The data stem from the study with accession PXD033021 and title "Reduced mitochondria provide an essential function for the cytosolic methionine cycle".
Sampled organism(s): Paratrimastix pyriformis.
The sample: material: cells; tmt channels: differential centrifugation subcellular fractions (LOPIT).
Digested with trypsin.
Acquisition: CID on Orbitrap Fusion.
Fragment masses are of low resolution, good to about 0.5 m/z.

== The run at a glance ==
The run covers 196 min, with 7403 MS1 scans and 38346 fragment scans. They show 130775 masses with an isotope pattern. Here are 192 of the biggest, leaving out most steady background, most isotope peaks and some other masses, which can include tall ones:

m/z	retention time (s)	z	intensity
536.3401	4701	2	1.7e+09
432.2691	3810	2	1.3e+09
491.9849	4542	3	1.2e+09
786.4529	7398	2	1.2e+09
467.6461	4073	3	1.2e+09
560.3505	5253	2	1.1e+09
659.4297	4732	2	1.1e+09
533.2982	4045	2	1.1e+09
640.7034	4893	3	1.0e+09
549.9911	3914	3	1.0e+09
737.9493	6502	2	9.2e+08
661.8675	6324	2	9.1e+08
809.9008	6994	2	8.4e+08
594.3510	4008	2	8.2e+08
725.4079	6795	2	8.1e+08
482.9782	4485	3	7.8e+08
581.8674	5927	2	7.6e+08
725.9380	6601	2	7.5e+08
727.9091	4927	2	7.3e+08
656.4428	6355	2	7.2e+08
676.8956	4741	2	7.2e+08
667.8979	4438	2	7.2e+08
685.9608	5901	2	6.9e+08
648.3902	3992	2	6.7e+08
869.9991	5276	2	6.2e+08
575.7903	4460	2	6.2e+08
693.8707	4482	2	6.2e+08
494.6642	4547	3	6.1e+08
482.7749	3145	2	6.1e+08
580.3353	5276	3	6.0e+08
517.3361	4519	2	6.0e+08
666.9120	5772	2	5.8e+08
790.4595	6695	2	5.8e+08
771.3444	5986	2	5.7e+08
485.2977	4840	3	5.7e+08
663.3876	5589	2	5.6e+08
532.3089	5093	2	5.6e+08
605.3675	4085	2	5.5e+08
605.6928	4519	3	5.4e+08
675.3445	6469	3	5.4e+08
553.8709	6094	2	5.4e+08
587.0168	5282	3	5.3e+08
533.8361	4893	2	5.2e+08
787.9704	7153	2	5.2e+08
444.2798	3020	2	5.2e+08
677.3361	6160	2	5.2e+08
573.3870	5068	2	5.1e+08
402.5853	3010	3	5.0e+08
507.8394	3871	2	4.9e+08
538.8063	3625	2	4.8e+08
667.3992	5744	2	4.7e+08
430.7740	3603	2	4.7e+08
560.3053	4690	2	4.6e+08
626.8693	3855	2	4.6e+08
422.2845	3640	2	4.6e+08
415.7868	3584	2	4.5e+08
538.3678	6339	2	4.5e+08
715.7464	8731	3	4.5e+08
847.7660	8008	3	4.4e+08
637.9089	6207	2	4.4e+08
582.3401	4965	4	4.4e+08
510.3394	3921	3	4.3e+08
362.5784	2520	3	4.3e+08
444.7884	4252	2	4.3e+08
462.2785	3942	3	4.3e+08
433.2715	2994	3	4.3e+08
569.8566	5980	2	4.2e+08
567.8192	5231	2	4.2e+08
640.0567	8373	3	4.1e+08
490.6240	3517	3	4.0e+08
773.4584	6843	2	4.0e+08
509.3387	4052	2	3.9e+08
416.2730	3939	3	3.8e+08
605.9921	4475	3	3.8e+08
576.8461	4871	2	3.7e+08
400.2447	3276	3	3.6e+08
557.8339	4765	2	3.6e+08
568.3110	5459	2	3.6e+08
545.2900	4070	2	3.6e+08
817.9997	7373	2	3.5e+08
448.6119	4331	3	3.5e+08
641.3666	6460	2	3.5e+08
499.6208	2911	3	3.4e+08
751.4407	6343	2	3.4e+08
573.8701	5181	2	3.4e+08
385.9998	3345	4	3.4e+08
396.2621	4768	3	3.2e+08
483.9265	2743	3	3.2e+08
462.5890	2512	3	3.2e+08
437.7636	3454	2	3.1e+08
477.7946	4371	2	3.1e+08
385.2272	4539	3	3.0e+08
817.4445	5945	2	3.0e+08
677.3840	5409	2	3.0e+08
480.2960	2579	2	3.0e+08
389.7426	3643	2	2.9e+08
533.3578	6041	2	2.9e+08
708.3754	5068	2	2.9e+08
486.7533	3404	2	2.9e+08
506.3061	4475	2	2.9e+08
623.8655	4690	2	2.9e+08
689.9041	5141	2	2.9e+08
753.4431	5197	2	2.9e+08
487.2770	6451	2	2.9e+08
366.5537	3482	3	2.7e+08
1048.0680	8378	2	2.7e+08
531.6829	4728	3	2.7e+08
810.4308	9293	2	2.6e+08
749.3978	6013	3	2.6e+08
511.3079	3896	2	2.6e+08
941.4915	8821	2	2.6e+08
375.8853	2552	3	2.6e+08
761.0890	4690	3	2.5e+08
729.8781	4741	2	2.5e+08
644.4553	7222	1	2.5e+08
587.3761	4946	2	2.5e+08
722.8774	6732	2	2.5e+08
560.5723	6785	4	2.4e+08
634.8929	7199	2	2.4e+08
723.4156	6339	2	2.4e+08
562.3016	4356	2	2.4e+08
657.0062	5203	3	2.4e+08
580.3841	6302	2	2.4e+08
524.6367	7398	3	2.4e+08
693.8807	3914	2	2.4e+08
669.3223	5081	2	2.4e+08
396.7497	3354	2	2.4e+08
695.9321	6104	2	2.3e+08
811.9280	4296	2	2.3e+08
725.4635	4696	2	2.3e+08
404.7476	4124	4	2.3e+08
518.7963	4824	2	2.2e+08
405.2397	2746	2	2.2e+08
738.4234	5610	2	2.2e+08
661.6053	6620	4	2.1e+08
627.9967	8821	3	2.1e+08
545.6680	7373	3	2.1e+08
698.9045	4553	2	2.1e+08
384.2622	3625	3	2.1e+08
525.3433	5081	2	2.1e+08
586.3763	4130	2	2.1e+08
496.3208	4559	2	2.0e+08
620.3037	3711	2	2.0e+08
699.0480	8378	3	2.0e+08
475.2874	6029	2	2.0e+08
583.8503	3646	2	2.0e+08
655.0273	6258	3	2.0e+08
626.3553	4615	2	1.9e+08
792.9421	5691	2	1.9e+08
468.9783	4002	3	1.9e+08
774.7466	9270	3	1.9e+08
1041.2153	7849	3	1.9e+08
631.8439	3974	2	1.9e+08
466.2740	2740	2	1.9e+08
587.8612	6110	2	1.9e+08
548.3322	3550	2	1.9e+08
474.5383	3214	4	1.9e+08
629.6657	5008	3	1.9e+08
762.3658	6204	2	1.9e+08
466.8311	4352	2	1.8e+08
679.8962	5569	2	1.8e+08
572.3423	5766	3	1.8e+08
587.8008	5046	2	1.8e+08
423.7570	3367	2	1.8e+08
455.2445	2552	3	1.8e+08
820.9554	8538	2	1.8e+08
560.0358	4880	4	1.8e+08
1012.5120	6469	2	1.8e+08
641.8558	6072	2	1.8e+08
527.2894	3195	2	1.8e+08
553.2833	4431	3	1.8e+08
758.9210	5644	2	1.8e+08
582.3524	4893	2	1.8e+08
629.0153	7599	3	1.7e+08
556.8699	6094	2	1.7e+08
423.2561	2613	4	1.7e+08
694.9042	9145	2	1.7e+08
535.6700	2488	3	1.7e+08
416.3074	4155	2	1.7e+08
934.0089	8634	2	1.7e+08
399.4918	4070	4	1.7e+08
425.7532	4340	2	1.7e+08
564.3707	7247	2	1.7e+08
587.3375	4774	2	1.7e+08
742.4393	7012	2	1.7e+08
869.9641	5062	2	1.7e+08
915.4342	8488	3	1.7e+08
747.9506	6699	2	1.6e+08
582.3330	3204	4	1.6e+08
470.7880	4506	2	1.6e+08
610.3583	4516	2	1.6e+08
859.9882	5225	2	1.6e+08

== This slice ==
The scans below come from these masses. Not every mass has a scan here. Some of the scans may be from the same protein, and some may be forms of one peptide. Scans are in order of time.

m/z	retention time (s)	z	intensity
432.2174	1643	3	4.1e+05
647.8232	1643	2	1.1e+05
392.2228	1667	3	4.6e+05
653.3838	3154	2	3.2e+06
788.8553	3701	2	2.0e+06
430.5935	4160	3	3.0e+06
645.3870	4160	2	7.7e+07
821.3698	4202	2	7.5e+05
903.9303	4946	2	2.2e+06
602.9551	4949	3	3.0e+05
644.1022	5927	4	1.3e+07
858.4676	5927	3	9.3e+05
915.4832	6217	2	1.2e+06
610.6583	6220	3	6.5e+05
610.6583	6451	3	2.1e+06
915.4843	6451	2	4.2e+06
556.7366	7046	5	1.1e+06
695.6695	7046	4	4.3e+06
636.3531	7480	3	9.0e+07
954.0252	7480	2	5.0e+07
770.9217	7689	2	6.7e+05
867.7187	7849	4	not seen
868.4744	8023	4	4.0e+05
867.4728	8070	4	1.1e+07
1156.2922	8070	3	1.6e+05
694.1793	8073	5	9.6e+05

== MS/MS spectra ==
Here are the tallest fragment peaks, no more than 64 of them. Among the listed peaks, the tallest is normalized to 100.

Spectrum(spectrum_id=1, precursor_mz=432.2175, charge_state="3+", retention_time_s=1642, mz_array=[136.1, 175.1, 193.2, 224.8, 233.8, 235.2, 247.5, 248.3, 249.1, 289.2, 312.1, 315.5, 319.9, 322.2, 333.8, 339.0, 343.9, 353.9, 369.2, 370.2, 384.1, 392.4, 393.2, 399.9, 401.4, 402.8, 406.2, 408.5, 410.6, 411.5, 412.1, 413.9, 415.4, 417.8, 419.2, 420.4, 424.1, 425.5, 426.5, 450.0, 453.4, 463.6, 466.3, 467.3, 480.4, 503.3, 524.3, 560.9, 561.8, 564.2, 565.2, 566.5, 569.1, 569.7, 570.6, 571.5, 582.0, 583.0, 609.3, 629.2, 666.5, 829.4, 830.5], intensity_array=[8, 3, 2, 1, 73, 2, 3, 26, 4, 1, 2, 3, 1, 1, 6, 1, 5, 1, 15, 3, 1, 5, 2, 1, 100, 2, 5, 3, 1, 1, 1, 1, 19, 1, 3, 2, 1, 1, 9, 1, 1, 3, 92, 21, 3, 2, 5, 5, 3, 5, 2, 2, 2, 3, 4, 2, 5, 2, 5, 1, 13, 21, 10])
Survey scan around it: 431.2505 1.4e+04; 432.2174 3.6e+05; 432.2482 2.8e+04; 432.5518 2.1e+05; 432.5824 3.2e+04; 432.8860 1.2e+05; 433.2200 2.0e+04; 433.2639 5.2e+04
Assignment: [TMT6plex]-YSEGYPGHR (prob. 0.99)
From: Serine hydroxymethyltransferase (PAPYR_1430, M4QUY1)
What each peak is:
y4 466.3
y4²⁺ 233.8
b5 829.4
y4 iso1 467.3
b5²⁺ 415.4
y3 369.2
b4 666.5
b5 iso1 830.5
precursor-H2O³⁺ 426.5
imm. Y 136.1
b4²⁺ 333.8
b8²⁺ 560.9
b3 609.3
y6²⁺ 343.9
b5-H2O²⁺ 406.2
y1 175.1
b2 480.4
y3 iso1 370.2
y2 312.1

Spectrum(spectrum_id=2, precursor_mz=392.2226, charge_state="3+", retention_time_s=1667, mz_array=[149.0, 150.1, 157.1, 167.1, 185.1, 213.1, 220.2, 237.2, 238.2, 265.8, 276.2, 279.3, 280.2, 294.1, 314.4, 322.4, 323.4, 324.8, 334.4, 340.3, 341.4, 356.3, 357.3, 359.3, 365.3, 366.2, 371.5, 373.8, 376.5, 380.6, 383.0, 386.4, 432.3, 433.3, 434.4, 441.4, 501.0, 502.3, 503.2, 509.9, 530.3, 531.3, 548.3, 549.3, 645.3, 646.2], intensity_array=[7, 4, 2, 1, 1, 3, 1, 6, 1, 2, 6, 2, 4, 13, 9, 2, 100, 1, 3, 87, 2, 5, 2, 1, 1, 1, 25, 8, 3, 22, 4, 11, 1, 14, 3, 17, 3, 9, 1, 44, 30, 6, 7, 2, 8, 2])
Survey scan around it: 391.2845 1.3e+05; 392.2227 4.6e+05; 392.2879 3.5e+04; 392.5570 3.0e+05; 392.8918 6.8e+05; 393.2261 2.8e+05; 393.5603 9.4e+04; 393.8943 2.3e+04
Assignment: GVHVHPDGK[TMT6plex] (prob. 0.99)
From: Serine hydroxymethyltransferase (PAPYR_1430, M4QUY1)
What each peak is:
y4²⁺ 323.4
y7³⁺ 340.3
y7²⁺ 509.9
b5 or y3-H2O 530.3
b7²⁺ 371.5
y6²⁺ 441.4
y2 433.3
b3 294.1
precursor-H2O³⁺ 386.4
a5 502.3
b6²⁺ or y4-H2O²⁺ 314.4
y4 645.3
y3 548.3
b3-H2O 276.2
y2 iso1 434.4
b2 157.1
y4 iso1 646.2
y3 iso1 549.3

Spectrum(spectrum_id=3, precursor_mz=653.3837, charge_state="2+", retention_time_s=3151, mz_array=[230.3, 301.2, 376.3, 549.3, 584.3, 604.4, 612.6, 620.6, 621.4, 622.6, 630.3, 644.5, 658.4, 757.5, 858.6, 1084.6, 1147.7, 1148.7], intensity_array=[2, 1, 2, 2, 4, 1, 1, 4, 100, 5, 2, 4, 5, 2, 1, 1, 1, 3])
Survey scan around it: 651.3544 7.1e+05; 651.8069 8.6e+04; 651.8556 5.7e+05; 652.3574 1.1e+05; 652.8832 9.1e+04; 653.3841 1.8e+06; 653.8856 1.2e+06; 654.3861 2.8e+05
Assignment: [TMT6plex]-AM[Oxidation]TVPGQK[TMT6plex] (prob. 0.90)
From: Serine hydroxymethyltransferase (PAPYR_1430, M4QUY1)
What each peak is:
y4 658.4
precursor-H2O²⁺ 644.5
b3 549.3
b4-H2O 630.3
y1 376.3
b1 301.2

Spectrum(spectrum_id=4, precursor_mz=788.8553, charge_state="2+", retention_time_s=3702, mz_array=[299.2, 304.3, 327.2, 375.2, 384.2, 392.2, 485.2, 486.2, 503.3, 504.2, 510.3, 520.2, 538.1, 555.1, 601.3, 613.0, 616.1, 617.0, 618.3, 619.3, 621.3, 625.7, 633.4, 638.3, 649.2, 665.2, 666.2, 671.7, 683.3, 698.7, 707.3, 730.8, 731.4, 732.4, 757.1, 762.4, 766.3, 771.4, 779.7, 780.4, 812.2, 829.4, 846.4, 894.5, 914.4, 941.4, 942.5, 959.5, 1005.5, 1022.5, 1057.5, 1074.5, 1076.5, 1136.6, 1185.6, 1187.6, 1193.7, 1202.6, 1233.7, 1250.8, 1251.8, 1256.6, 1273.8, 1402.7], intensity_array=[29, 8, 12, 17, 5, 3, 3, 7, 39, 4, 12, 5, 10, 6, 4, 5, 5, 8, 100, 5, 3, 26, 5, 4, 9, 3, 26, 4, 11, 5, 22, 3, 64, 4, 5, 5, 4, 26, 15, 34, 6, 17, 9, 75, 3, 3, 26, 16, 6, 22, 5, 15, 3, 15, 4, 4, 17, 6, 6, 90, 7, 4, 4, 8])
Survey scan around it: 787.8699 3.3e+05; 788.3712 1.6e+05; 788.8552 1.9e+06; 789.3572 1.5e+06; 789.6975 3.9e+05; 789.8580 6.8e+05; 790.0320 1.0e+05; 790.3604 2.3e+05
Assignment: YYGGNQYIDQAER (prob. 0.99)
From: Serine hydroxymethyltransferase (PAPYR_1430, M4QUY1)
What each peak is:
y5 618.3
y11 1250.8
y7 894.5
y6 731.4
y4 503.3
a2 299.2
b8-NH3 942.5
y11²⁺ 625.7
b6-NH3 666.2
y12²⁺ 707.3
y8 1022.5
y10 1193.7
b7-NH3 829.4
y3 375.2
b8 959.5
precursor-H2O²⁺ 779.7
y9 1136.6
b9 1074.5
b2 327.2
b6 683.3
b5-NH3 538.1
b7 846.4
y11-H2O²⁺ 617.0
y2 304.3
b12 1402.7
y4-NH3 486.2
y11 iso1 1251.8
y11-NH3 1233.7
y8-NH3 1005.5
b5 555.1
b10 1202.6
b3 384.2
b9-NH3 1057.5
y5 iso1 619.3
y5-NH3 601.3
b11-NH3 1256.6
y6 iso1 732.4
b10-NH3 1185.6
y4 iso1 504.2
b8-H2O 941.4
b6-H2O 665.2

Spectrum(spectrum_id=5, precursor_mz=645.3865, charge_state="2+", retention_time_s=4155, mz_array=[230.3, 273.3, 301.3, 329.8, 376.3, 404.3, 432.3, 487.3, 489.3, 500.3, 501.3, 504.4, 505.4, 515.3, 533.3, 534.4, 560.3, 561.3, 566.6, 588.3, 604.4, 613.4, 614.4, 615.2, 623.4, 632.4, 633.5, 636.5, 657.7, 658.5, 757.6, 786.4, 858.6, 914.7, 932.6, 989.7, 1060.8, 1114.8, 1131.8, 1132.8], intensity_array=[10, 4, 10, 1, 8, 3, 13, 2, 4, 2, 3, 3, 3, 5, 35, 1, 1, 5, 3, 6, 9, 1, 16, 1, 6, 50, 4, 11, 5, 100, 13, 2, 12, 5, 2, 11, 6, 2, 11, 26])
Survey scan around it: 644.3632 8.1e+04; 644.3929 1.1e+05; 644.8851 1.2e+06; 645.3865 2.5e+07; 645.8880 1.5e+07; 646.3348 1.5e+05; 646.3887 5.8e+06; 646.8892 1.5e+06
Compared with scan 3, the neutral mass is about 15.99 Da lighter. Shared peaks include that scan's b1, y1 and y4. Moved by the same mass: that scan's b3 to 533.3.
Assignment: [TMT6plex]-AMTVPGQK[TMT6plex] (prob. 0.99)
From: Serine hydroxymethyltransferase (PAPYR_1430, M4QUY1)
What each peak is:
y4 658.5
b4 632.4
b3 533.3
b4-H2O 614.4
y5 757.6
b2 432.3
y6 858.6
y7 989.7
precursor-H2O²⁺ 636.5
b1 301.3
a4 604.4
y1 376.3
b3-H2O 515.3
y3 561.3
b7 914.7
a1 273.3
b4 iso1 633.5
y2 504.4
a2 404.3
b6 786.4
b3 iso1 534.4
b4-H2O iso1 615.2

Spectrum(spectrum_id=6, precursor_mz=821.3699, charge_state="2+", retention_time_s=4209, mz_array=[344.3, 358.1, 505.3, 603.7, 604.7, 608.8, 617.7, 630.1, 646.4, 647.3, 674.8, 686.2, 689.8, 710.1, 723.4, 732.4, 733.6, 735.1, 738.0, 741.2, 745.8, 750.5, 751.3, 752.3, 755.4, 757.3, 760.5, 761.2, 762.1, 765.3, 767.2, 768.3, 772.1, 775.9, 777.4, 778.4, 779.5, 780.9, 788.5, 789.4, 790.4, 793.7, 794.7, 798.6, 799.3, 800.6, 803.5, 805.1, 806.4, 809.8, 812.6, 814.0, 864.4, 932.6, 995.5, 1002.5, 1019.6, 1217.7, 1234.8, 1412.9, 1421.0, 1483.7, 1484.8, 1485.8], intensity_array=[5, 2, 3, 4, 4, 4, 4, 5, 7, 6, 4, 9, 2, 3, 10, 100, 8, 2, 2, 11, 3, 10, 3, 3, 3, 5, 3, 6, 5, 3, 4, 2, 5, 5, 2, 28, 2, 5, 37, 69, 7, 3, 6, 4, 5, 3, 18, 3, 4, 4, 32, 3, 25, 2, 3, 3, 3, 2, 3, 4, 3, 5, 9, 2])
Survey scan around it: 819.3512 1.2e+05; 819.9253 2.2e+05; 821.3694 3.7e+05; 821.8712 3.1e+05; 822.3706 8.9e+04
Assignment: [TMT6plex]-RFNMPGSSQGGDC[Carbamidomethyl] (prob. 0.99)
From: Serine hydroxymethyltransferase (PAPYR_1430, M4QUY1)
What each peak is:
b12²⁺ 732.4
precursor-H2O²⁺ 812.6
b4 778.4
y9 864.4
a4 750.5
b12-H2O²⁺ 723.4
y8 767.2
b7-NH3 1002.5
b7 1019.6
a2 505.3
b4-H2O 760.5
b4 iso1 779.5
y8 iso1 768.3
b6 932.6
b9-NH3 1217.7

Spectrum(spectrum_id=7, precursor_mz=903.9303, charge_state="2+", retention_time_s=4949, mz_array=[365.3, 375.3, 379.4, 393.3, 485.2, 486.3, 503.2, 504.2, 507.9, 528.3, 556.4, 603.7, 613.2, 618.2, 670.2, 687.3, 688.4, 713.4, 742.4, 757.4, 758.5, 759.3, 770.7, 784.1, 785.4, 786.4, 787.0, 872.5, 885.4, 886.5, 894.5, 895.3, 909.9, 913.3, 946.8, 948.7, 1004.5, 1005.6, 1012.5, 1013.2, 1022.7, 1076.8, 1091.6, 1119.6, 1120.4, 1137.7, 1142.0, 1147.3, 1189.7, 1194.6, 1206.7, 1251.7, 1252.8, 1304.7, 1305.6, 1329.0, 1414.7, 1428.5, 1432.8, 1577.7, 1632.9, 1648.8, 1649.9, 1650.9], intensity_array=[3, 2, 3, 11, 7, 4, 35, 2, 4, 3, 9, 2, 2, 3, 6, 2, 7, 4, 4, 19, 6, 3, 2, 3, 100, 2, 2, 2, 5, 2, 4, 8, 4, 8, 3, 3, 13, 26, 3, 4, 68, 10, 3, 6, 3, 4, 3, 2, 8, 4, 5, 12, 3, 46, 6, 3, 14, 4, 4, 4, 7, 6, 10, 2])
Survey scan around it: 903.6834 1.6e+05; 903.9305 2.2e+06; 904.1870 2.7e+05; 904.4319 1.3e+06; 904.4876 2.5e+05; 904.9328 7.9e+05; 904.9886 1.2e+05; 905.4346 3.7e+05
Compared with scan 4, this peptide measures about 230.15 Da heavier. Recurring here: scan 4's y3, y4, y5, y7 and y8. Moved by the same mass: that scan's b5 to 785.4, b6 to 913.3, b7 to 1076.8, b8 to 1189.7, b9 to 1304.7.
Assignment: [TMT6plex]-YYGGN[Deamidated]QYIDQAER (prob. 0.99)
From: Serine hydroxymethyltransferase (PAPYR_1430, M4QUY1)
What each peak is:
b5 785.4
y8 1022.7
b9 1304.7
y4 503.2
y8-NH3 1005.6
a5 757.4
y12 1414.7
y8-H2O 1004.5
y11 1251.7
b1 393.3
b7 1076.8
b2 556.4
b6 913.3
b8 1189.7
b12 1632.9
y9-H2O 1119.6
b9 iso1 1305.6
y9 1137.7
y6-H2O 713.4
y7 894.5
y10 1194.6
b10 1432.8
y5 618.2
a1 365.3
a2 528.3
y11 iso1 1252.8
y9-H2O iso1 1120.4
b5 iso1 786.4
y4 iso1 504.2
y3 375.3

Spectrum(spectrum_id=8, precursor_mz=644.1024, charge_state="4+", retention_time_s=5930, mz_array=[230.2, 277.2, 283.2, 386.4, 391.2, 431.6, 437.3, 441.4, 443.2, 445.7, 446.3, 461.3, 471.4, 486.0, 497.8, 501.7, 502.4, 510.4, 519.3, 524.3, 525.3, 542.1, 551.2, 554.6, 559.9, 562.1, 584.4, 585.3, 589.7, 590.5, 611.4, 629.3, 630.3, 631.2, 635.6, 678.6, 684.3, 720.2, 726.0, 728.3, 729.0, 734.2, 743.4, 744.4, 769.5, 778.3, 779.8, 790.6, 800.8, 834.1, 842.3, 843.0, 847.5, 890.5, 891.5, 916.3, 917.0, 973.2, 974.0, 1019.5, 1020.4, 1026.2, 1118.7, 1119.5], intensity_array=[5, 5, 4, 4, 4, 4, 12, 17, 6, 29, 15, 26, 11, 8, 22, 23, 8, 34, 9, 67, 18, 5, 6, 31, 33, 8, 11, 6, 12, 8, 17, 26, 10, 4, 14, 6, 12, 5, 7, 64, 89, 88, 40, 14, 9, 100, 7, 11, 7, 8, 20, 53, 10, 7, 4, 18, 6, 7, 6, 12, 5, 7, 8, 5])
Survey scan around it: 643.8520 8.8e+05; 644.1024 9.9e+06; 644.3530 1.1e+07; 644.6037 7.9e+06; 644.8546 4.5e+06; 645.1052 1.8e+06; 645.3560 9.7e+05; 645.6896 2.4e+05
Assignment: [TMT6plex]-SGSPANFEVYNALLK[TMT6plex]PHDR (prob. 0.99)
From: Serine hydroxymethyltransferase (PAPYR_1430, M4QUY1)
What each peak is:
y11²⁺ 778.3
b12²⁺ or y17³⁺ 734.2
y4 524.3
y10²⁺ 728.3
b6 743.4
b8²⁺ 510.4
b9²⁺ 559.9
y7²⁺ 554.6
b5 629.3
b3 461.3
y6²⁺ 497.8
y12²⁺ 842.3
y13²⁺ 916.3
y4 iso1 525.3
b5-H2O or y13³⁺ 611.4
y5²⁺ 441.4
b6 iso1 744.4
b8 1019.5
b13²⁺ 790.6
b5 iso1 630.3
y11³⁺ 519.3
y10³⁺ 486.0
b9 1118.7
b7 890.5
y14²⁺ 973.2
b3-H2O 443.2
b8 iso1 1020.4
b9 iso1 1119.5
b7 iso1 891.5

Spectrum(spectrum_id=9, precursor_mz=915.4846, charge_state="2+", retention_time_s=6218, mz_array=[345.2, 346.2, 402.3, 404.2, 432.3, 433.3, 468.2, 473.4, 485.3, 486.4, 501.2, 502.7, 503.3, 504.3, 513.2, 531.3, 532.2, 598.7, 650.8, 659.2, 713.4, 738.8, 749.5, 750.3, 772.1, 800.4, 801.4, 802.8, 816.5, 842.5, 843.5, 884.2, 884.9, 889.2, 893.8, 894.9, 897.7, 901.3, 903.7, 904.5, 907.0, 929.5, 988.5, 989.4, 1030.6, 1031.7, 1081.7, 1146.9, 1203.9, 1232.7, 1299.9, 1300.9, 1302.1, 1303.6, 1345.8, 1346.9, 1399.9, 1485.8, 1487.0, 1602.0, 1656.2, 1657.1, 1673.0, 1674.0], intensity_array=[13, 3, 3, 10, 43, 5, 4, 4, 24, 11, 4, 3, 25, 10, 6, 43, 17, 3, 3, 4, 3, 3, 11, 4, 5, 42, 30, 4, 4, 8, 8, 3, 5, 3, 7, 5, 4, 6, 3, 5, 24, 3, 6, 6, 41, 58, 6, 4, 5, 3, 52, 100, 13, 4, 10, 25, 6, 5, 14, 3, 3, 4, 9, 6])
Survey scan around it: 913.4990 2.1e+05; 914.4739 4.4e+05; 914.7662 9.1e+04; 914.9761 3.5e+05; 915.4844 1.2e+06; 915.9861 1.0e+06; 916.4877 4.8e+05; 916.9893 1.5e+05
Assignment: [TMT6plex]-N[Deamidated]SVPGDTSPFIPGGVR (prob. 0.98)
From: Serine hydroxymethyltransferase (PAPYR_1430, M4QUY1)
What each peak is:
y13 1299.9
b3 531.3
b2 432.3
b6 800.4
y10 1030.6
a3 503.3
y5 485.3
b3 iso1 532.2
b1 345.2
y5 iso1 486.4
b11 1345.8
a2 404.2
y8 842.5
b3-H2O 513.2
b8 988.5
b2 iso1 433.3
y15 1485.8
y5-NH3 468.2
b10 1232.7
y9 929.5

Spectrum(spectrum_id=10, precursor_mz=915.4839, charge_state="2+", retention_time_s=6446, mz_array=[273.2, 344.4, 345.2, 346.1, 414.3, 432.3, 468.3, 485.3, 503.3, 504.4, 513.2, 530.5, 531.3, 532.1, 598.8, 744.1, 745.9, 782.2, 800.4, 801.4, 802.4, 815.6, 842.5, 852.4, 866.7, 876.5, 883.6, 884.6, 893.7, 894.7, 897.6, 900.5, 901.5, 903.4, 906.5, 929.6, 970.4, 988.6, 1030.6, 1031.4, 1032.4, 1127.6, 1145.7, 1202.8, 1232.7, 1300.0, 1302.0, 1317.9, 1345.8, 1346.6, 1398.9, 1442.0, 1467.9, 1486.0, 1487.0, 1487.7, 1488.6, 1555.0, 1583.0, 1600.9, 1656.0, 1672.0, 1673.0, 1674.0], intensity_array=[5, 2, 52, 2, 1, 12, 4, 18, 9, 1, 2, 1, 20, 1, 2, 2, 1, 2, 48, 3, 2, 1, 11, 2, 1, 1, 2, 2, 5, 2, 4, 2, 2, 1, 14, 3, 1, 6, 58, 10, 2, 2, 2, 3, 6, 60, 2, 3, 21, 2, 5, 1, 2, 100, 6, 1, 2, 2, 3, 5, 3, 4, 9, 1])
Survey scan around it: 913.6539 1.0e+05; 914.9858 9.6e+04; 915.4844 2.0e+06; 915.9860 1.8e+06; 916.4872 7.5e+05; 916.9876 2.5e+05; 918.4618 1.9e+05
The same precursor as scan 9, but 4 min later. The peaks in common include scan 9's b10, b11, y5, y8, y9, y10, y13 and y15.
Assignment: [TMT6plex]-N[Deamidated]SVPGDTSPFIPGGVR (prob. 0.98)
From: Serine hydroxymethyltransferase (PAPYR_1430, M4QUY1)
What each peak is:
y15 1486.0
y13 1300.0
y10 1030.6
b1 345.2
b6 800.4
b11 1345.8
b3 531.3
y5 485.3
precursor-H2O²⁺ 906.5
b2 432.3
y8 842.5
a3 503.3
y15 iso1 1487.0
b8 988.6
b10 1232.7
y14 1398.9
y5-NH3 468.3
y9 929.6
b6 iso1 801.4
a11 1317.9
y12 1202.8
b15 1656.0
y15-H2O 1467.9
b7 901.5
b11 iso1 1346.6
b7-NH3 884.6
b3 iso1 532.1

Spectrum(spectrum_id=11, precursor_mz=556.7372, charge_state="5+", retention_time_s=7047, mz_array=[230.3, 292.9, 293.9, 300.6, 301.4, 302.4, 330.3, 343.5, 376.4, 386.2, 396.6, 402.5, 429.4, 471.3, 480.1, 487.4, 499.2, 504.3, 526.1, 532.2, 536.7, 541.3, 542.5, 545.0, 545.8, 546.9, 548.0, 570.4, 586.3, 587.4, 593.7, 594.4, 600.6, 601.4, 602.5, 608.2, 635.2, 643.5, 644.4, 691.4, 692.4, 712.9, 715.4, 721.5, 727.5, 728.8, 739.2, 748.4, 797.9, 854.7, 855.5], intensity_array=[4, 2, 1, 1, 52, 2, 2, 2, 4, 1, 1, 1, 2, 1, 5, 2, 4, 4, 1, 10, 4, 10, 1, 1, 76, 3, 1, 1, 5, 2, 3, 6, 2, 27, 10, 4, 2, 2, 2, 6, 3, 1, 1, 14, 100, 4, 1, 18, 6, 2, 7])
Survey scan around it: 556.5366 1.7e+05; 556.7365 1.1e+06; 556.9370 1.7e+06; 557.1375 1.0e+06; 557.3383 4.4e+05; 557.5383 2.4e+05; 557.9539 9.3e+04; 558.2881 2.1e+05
Assignment: [TMT6plex]-LVSDGTDTHLILVDLK[TMT6plex]PQK[TMT6plex] (prob. 0.99)
From: Serine hydroxymethyltransferase (PAPYR_1430, M4QUY1)
What each peak is:
b16³⁺ 727.5
y3²⁺ 301.4
y3 601.4
b12²⁺ or y9-NH3²⁺ 748.4
b16-H2O³⁺ or b16-NH3³⁺ 721.5
y3 iso1 602.5
b11²⁺ 691.4
y4²⁺ 480.1
y1 376.4
y2 504.3
b1 343.5

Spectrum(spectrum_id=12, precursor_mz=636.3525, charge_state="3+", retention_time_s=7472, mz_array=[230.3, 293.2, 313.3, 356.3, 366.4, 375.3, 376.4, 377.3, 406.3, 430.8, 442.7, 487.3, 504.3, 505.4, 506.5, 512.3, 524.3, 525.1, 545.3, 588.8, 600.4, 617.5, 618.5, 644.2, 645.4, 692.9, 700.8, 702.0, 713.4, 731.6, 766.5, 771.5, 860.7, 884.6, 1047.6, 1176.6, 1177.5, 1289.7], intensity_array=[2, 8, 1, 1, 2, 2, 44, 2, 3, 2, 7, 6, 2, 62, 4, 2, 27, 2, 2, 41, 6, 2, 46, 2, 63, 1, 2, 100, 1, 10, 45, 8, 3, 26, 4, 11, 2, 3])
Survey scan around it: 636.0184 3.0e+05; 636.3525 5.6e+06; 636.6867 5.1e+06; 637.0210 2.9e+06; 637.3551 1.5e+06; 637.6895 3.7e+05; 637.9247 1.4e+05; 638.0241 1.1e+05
Assignment: [TMT6plex]-EADPELYEIIEK[TMT6plex] (prob. 0.99)
From: Serine hydroxymethyltransferase (PAPYR_1430, M4QUY1)
What each peak is:
b10²⁺ 702.0
b9²⁺ 645.4
y2 505.4
y3 618.5
b11²⁺ 766.5
y1 376.4
b8²⁺ 588.8
b7²⁺ 524.3
b6 884.6
b8 1176.6
y4 731.6
b5 771.5
b6²⁺ 442.7
y2-H2O 487.3
y3-H2O 600.4
b7 1047.6
y2 iso1 506.5
y5 860.7
b9 1289.7
b3 545.3
b8 iso1 1177.5
y6²⁺ 512.3
y1 iso1 377.3

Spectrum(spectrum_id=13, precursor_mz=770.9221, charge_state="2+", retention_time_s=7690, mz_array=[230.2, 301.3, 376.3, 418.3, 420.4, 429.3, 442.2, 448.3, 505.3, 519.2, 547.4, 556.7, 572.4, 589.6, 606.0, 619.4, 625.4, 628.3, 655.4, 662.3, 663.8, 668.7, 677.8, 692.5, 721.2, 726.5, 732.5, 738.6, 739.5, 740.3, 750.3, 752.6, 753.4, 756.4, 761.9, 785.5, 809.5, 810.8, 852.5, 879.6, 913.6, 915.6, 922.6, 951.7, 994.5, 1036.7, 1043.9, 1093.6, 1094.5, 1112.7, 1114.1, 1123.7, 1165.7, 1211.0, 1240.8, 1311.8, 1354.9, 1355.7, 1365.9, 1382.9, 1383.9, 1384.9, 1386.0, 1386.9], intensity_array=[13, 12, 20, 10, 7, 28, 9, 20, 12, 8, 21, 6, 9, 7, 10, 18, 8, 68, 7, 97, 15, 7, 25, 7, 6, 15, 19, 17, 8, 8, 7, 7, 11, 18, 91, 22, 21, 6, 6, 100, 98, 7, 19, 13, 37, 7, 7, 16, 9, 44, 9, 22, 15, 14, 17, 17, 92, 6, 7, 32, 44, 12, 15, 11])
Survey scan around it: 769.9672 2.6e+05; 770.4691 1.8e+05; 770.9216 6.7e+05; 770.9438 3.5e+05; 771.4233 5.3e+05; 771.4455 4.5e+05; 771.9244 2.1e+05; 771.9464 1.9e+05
Assignment: [TMT6plex]-WGVNVQPLSGSPA (prob. 0.99)
From: Serine hydroxymethyltransferase (PAPYR_1430, M4QUY1)
What each peak is:
b6 913.6
b11 1354.9
precursor-H2O²⁺ 761.9
y7 628.3
b8 1123.7
b5 785.5
y8 756.4
y5 418.3
b3 572.4
b11 iso1 1355.7

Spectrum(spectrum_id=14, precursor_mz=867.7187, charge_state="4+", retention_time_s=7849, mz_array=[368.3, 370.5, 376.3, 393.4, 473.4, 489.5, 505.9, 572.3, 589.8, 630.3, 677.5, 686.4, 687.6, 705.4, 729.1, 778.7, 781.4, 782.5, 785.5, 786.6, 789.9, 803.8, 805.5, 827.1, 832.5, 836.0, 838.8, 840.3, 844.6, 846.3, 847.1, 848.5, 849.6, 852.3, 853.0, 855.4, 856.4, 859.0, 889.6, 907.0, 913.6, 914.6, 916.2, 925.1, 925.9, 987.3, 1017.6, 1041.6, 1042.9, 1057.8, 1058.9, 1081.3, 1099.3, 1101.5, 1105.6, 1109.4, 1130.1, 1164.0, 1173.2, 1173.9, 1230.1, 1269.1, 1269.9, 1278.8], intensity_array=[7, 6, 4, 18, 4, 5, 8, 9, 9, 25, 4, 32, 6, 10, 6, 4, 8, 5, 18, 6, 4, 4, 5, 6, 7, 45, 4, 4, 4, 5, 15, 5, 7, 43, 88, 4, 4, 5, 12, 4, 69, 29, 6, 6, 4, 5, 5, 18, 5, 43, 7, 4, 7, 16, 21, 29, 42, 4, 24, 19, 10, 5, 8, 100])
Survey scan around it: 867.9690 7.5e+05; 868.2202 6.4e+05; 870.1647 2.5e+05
Compared with scan 13, the neutral mass is about 1927.02 Da heavier. Shared peaks include scan 13's b3, b5 and b6.
Assignment: [TMT6plex]-WGVNVQPLSGSPANFEVYN[Deamidated]ALLK[TMT6plex]PHDR (prob. 0.75); alternatively [TMT6plex]-WGVNVQPLSGSPAN[Deamidated]FEVYNALLK[TMT6plex]PHDR (prob. 0.15)
Same sequence; the site is what is uncertain.
From: Serine hydroxymethyltransferase (PAPYR_1430, M4QUY1)
What each peak is, taking the likeliest candidate:
b6 913.6
y16²⁺ 1057.8
y18²⁺ 1130.1
b4 686.4
b6 iso1 914.6
y19²⁺ 1173.2
b8-H2O 1105.6
b5 785.5
b5²⁺ 393.4
y17²⁺ 1101.5
y20²⁺ 1230.1
y16³⁺ 705.4
y8²⁺ 589.8
b3 572.3
b7²⁺ 505.9
b4 iso1 687.6
b5 iso1 786.6
b2 473.4

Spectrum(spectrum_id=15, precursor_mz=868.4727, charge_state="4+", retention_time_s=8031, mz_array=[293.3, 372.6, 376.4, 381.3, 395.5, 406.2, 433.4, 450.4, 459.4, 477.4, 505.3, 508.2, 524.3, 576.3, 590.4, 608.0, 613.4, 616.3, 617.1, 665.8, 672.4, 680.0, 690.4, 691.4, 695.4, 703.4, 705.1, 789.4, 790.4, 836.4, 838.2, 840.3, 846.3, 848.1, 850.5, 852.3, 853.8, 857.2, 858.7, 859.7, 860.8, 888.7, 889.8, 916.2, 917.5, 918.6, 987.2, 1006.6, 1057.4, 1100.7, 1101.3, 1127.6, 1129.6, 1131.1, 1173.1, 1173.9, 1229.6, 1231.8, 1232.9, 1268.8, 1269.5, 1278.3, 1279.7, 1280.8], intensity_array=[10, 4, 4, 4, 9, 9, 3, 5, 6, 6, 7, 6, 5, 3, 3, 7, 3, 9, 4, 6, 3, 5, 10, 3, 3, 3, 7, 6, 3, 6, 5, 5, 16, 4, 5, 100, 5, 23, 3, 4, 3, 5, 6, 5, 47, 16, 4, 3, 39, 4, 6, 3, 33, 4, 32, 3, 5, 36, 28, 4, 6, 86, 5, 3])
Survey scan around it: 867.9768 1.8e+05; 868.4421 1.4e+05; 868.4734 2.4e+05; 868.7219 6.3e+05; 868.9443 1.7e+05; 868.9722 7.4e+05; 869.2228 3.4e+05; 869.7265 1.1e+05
Assignment: [TMT6plex]-W[Trp->Kynurenin]GVNVQPLSGSPANFEVYNALLK[TMT6plex]PHDR (prob. 0.85); alternatively none of these (prob. 0.15)
From: Serine hydroxymethyltransferase (PAPYR_1430, M4QUY1)
What each peak is:
y21³⁺ 852.3
b6 917.5
y16²⁺ 1057.4
y18²⁺ 1129.6
y19²⁺ 1173.1
b6 iso1 918.6
y21-H2O³⁺ 846.3
b4 690.4
b5²⁺ 395.5
b5 789.4
b2 477.4
y13²⁺ 916.2
y4 524.3
y17²⁺ 1100.7
b3 576.3
b5 iso1 790.4
b4 iso1 691.4
b4-H2O 672.4
b8 1127.6

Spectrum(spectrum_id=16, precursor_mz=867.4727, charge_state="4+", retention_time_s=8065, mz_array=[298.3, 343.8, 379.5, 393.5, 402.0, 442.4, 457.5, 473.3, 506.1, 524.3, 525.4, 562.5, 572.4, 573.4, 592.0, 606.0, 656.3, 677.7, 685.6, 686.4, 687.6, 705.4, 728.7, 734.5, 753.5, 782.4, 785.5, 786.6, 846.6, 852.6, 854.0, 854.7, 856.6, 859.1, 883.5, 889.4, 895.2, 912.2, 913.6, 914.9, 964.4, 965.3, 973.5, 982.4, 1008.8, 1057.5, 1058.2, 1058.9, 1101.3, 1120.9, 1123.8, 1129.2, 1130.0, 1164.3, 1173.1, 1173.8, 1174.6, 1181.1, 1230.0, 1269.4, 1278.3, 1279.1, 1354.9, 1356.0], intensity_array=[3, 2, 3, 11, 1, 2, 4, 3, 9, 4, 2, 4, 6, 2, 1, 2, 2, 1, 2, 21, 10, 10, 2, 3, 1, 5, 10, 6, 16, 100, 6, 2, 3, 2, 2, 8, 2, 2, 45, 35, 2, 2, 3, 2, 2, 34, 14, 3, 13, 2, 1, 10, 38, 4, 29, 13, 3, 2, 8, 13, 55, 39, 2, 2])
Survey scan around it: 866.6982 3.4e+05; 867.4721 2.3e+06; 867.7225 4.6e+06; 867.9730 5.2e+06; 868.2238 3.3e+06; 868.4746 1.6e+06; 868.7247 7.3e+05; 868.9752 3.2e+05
Compared with scan 15, this peptide measures about 4.00 Da lighter. Recurring here: scan 15's y4, y16²⁺, y18²⁺, y19²⁺ and y21³⁺. Moved by the same mass, divided by the ion's charge: that scan's b2 to 473.3, b3 to 572.4, b4 to 686.4, b5 to 785.5, b5²⁺ to 393.5.
Assignment: [TMT6plex]-WGVNVQPLSGSPANFEVYNALLK[TMT6plex]PHDR (prob. 0.99)
From: Serine hydroxymethyltransferase (PAPYR_1430, M4QUY1)
What each peak is:
y21³⁺ 852.6
b6 913.6
y16²⁺ 1057.5
y19²⁺ 1173.1
b4 686.4
b5²⁺ 393.5
b5 785.5
y16³⁺ 705.4
y18²⁺ 1129.2
b4 iso1 687.6
b7²⁺ or y4-H2O 506.1
b3 572.4
b5 iso1 786.6
y19³⁺ 782.4
y4 524.3
b2 473.3
b3 iso1 573.4
b15-H2O²⁺ 883.5
y4 iso1 525.4

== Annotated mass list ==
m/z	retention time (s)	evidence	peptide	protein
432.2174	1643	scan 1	[TMT6plex]-YSEGYPGHR	Serine hydroxymethyltransferase (M4QUY1)
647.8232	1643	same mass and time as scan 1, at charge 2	[TMT6plex]-YSEGYPGHR	Serine hydroxymethyltransferase (M4QUY1)
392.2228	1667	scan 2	GVHVHPDGK[TMT6plex]	Serine hydroxymethyltransferase (M4QUY1)
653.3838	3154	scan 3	[TMT6plex]-AM[Oxidation]TVPGQK[TMT6plex]	Serine hydroxymethyltransferase (M4QUY1)
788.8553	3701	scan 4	YYGGNQYIDQAER	Serine hydroxymethyltransferase (M4QUY1)
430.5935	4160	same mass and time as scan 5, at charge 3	[TMT6plex]-AMTVPGQK[TMT6plex]	Serine hydroxymethyltransferase (M4QUY1)
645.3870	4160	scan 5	[TMT6plex]-AMTVPGQK[TMT6plex]	Serine hydroxymethyltransferase (M4QUY1)
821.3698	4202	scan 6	[TMT6plex]-RFNMPGSSQGGDC[Carbamidomethyl]	Serine hydroxymethyltransferase (M4QUY1)
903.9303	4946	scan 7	[TMT6plex]-YYGGN[Deamidated]QYIDQAER	Serine hydroxymethyltransferase (M4QUY1)
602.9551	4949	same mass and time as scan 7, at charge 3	[TMT6plex]-YYGGN[Deamidated]QYIDQAER	Serine hydroxymethyltransferase (M4QUY1)
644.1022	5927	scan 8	[TMT6plex]-SGSPANFEVYNALLK[TMT6plex]PHDR	Serine hydroxymethyltransferase (M4QUY1)
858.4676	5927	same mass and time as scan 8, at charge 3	[TMT6plex]-SGSPANFEVYNALLK[TMT6plex]PHDR	Serine hydroxymethyltransferase (M4QUY1)
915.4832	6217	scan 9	[TMT6plex]-N[Deamidated]SVPGDTSPFIPGGVR	Serine hydroxymethyltransferase (M4QUY1)
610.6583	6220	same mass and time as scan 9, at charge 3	[TMT6plex]-N[Deamidated]SVPGDTSPFIPGGVR	Serine hydroxymethyltransferase (M4QUY1)
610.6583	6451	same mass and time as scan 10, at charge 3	[TMT6plex]-N[Deamidated]SVPGDTSPFIPGGVR	Serine hydroxymethyltransferase (M4QUY1)
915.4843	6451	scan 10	[TMT6plex]-N[Deamidated]SVPGDTSPFIPGGVR	Serine hydroxymethyltransferase (M4QUY1)
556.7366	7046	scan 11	[TMT6plex]-LVSDGTDTHLILVDLK[TMT6plex]PQK[TMT6plex]	Serine hydroxymethyltransferase (M4QUY1)
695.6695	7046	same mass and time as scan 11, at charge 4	[TMT6plex]-LVSDGTDTHLILVDLK[TMT6plex]PQK[TMT6plex]	Serine hydroxymethyltransferase (M4QUY1)
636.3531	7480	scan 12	[TMT6plex]-EADPELYEIIEK[TMT6plex]	Serine hydroxymethyltransferase (M4QUY1)
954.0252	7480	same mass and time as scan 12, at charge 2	[TMT6plex]-EADPELYEIIEK[TMT6plex]	Serine hydroxymethyltransferase (M4QUY1)
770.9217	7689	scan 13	[TMT6plex]-WGVNVQPLSGSPA	Serine hydroxymethyltransferase (M4QUY1)
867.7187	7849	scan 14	[TMT6plex]-WGVNVQPLSGSPANFEVYN[Deamidated]ALLK[TMT6plex]PHDR (site uncertain)	Serine hydroxymethyltransferase (M4QUY1)
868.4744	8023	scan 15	[TMT6plex]-W[Trp->Kynurenin]GVNVQPLSGSPANFEVYNALLK[TMT6plex]PHDR	Serine hydroxymethyltransferase (M4QUY1)
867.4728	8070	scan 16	[TMT6plex]-WGVNVQPLSGSPANFEVYNALLK[TMT6plex]PHDR	Serine hydroxymethyltransferase (M4QUY1)
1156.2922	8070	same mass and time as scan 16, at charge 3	[TMT6plex]-WGVNVQPLSGSPANFEVYNALLK[TMT6plex]PHDR	Serine hydroxymethyltransferase (M4QUY1)
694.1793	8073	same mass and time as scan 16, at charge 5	[TMT6plex]-WGVNVQPLSGSPANFEVYNALLK[TMT6plex]PHDR	Serine hydroxymethyltransferase (M4QUY1)

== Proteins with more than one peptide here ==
- Scans 1, 2, 3, 4, 5, 6, 7, 8, 9, 10, 11, 12, 13, 14, 15 and 16: 11 peptides of Serine hydroxymethyltransferase (PAPYR_1430, M4QUY1). These scans cover residues 26-37, 71-92, 109-135, 270-278, 347-365, 385-400, 432-439 and 465-477 of its 477 residues.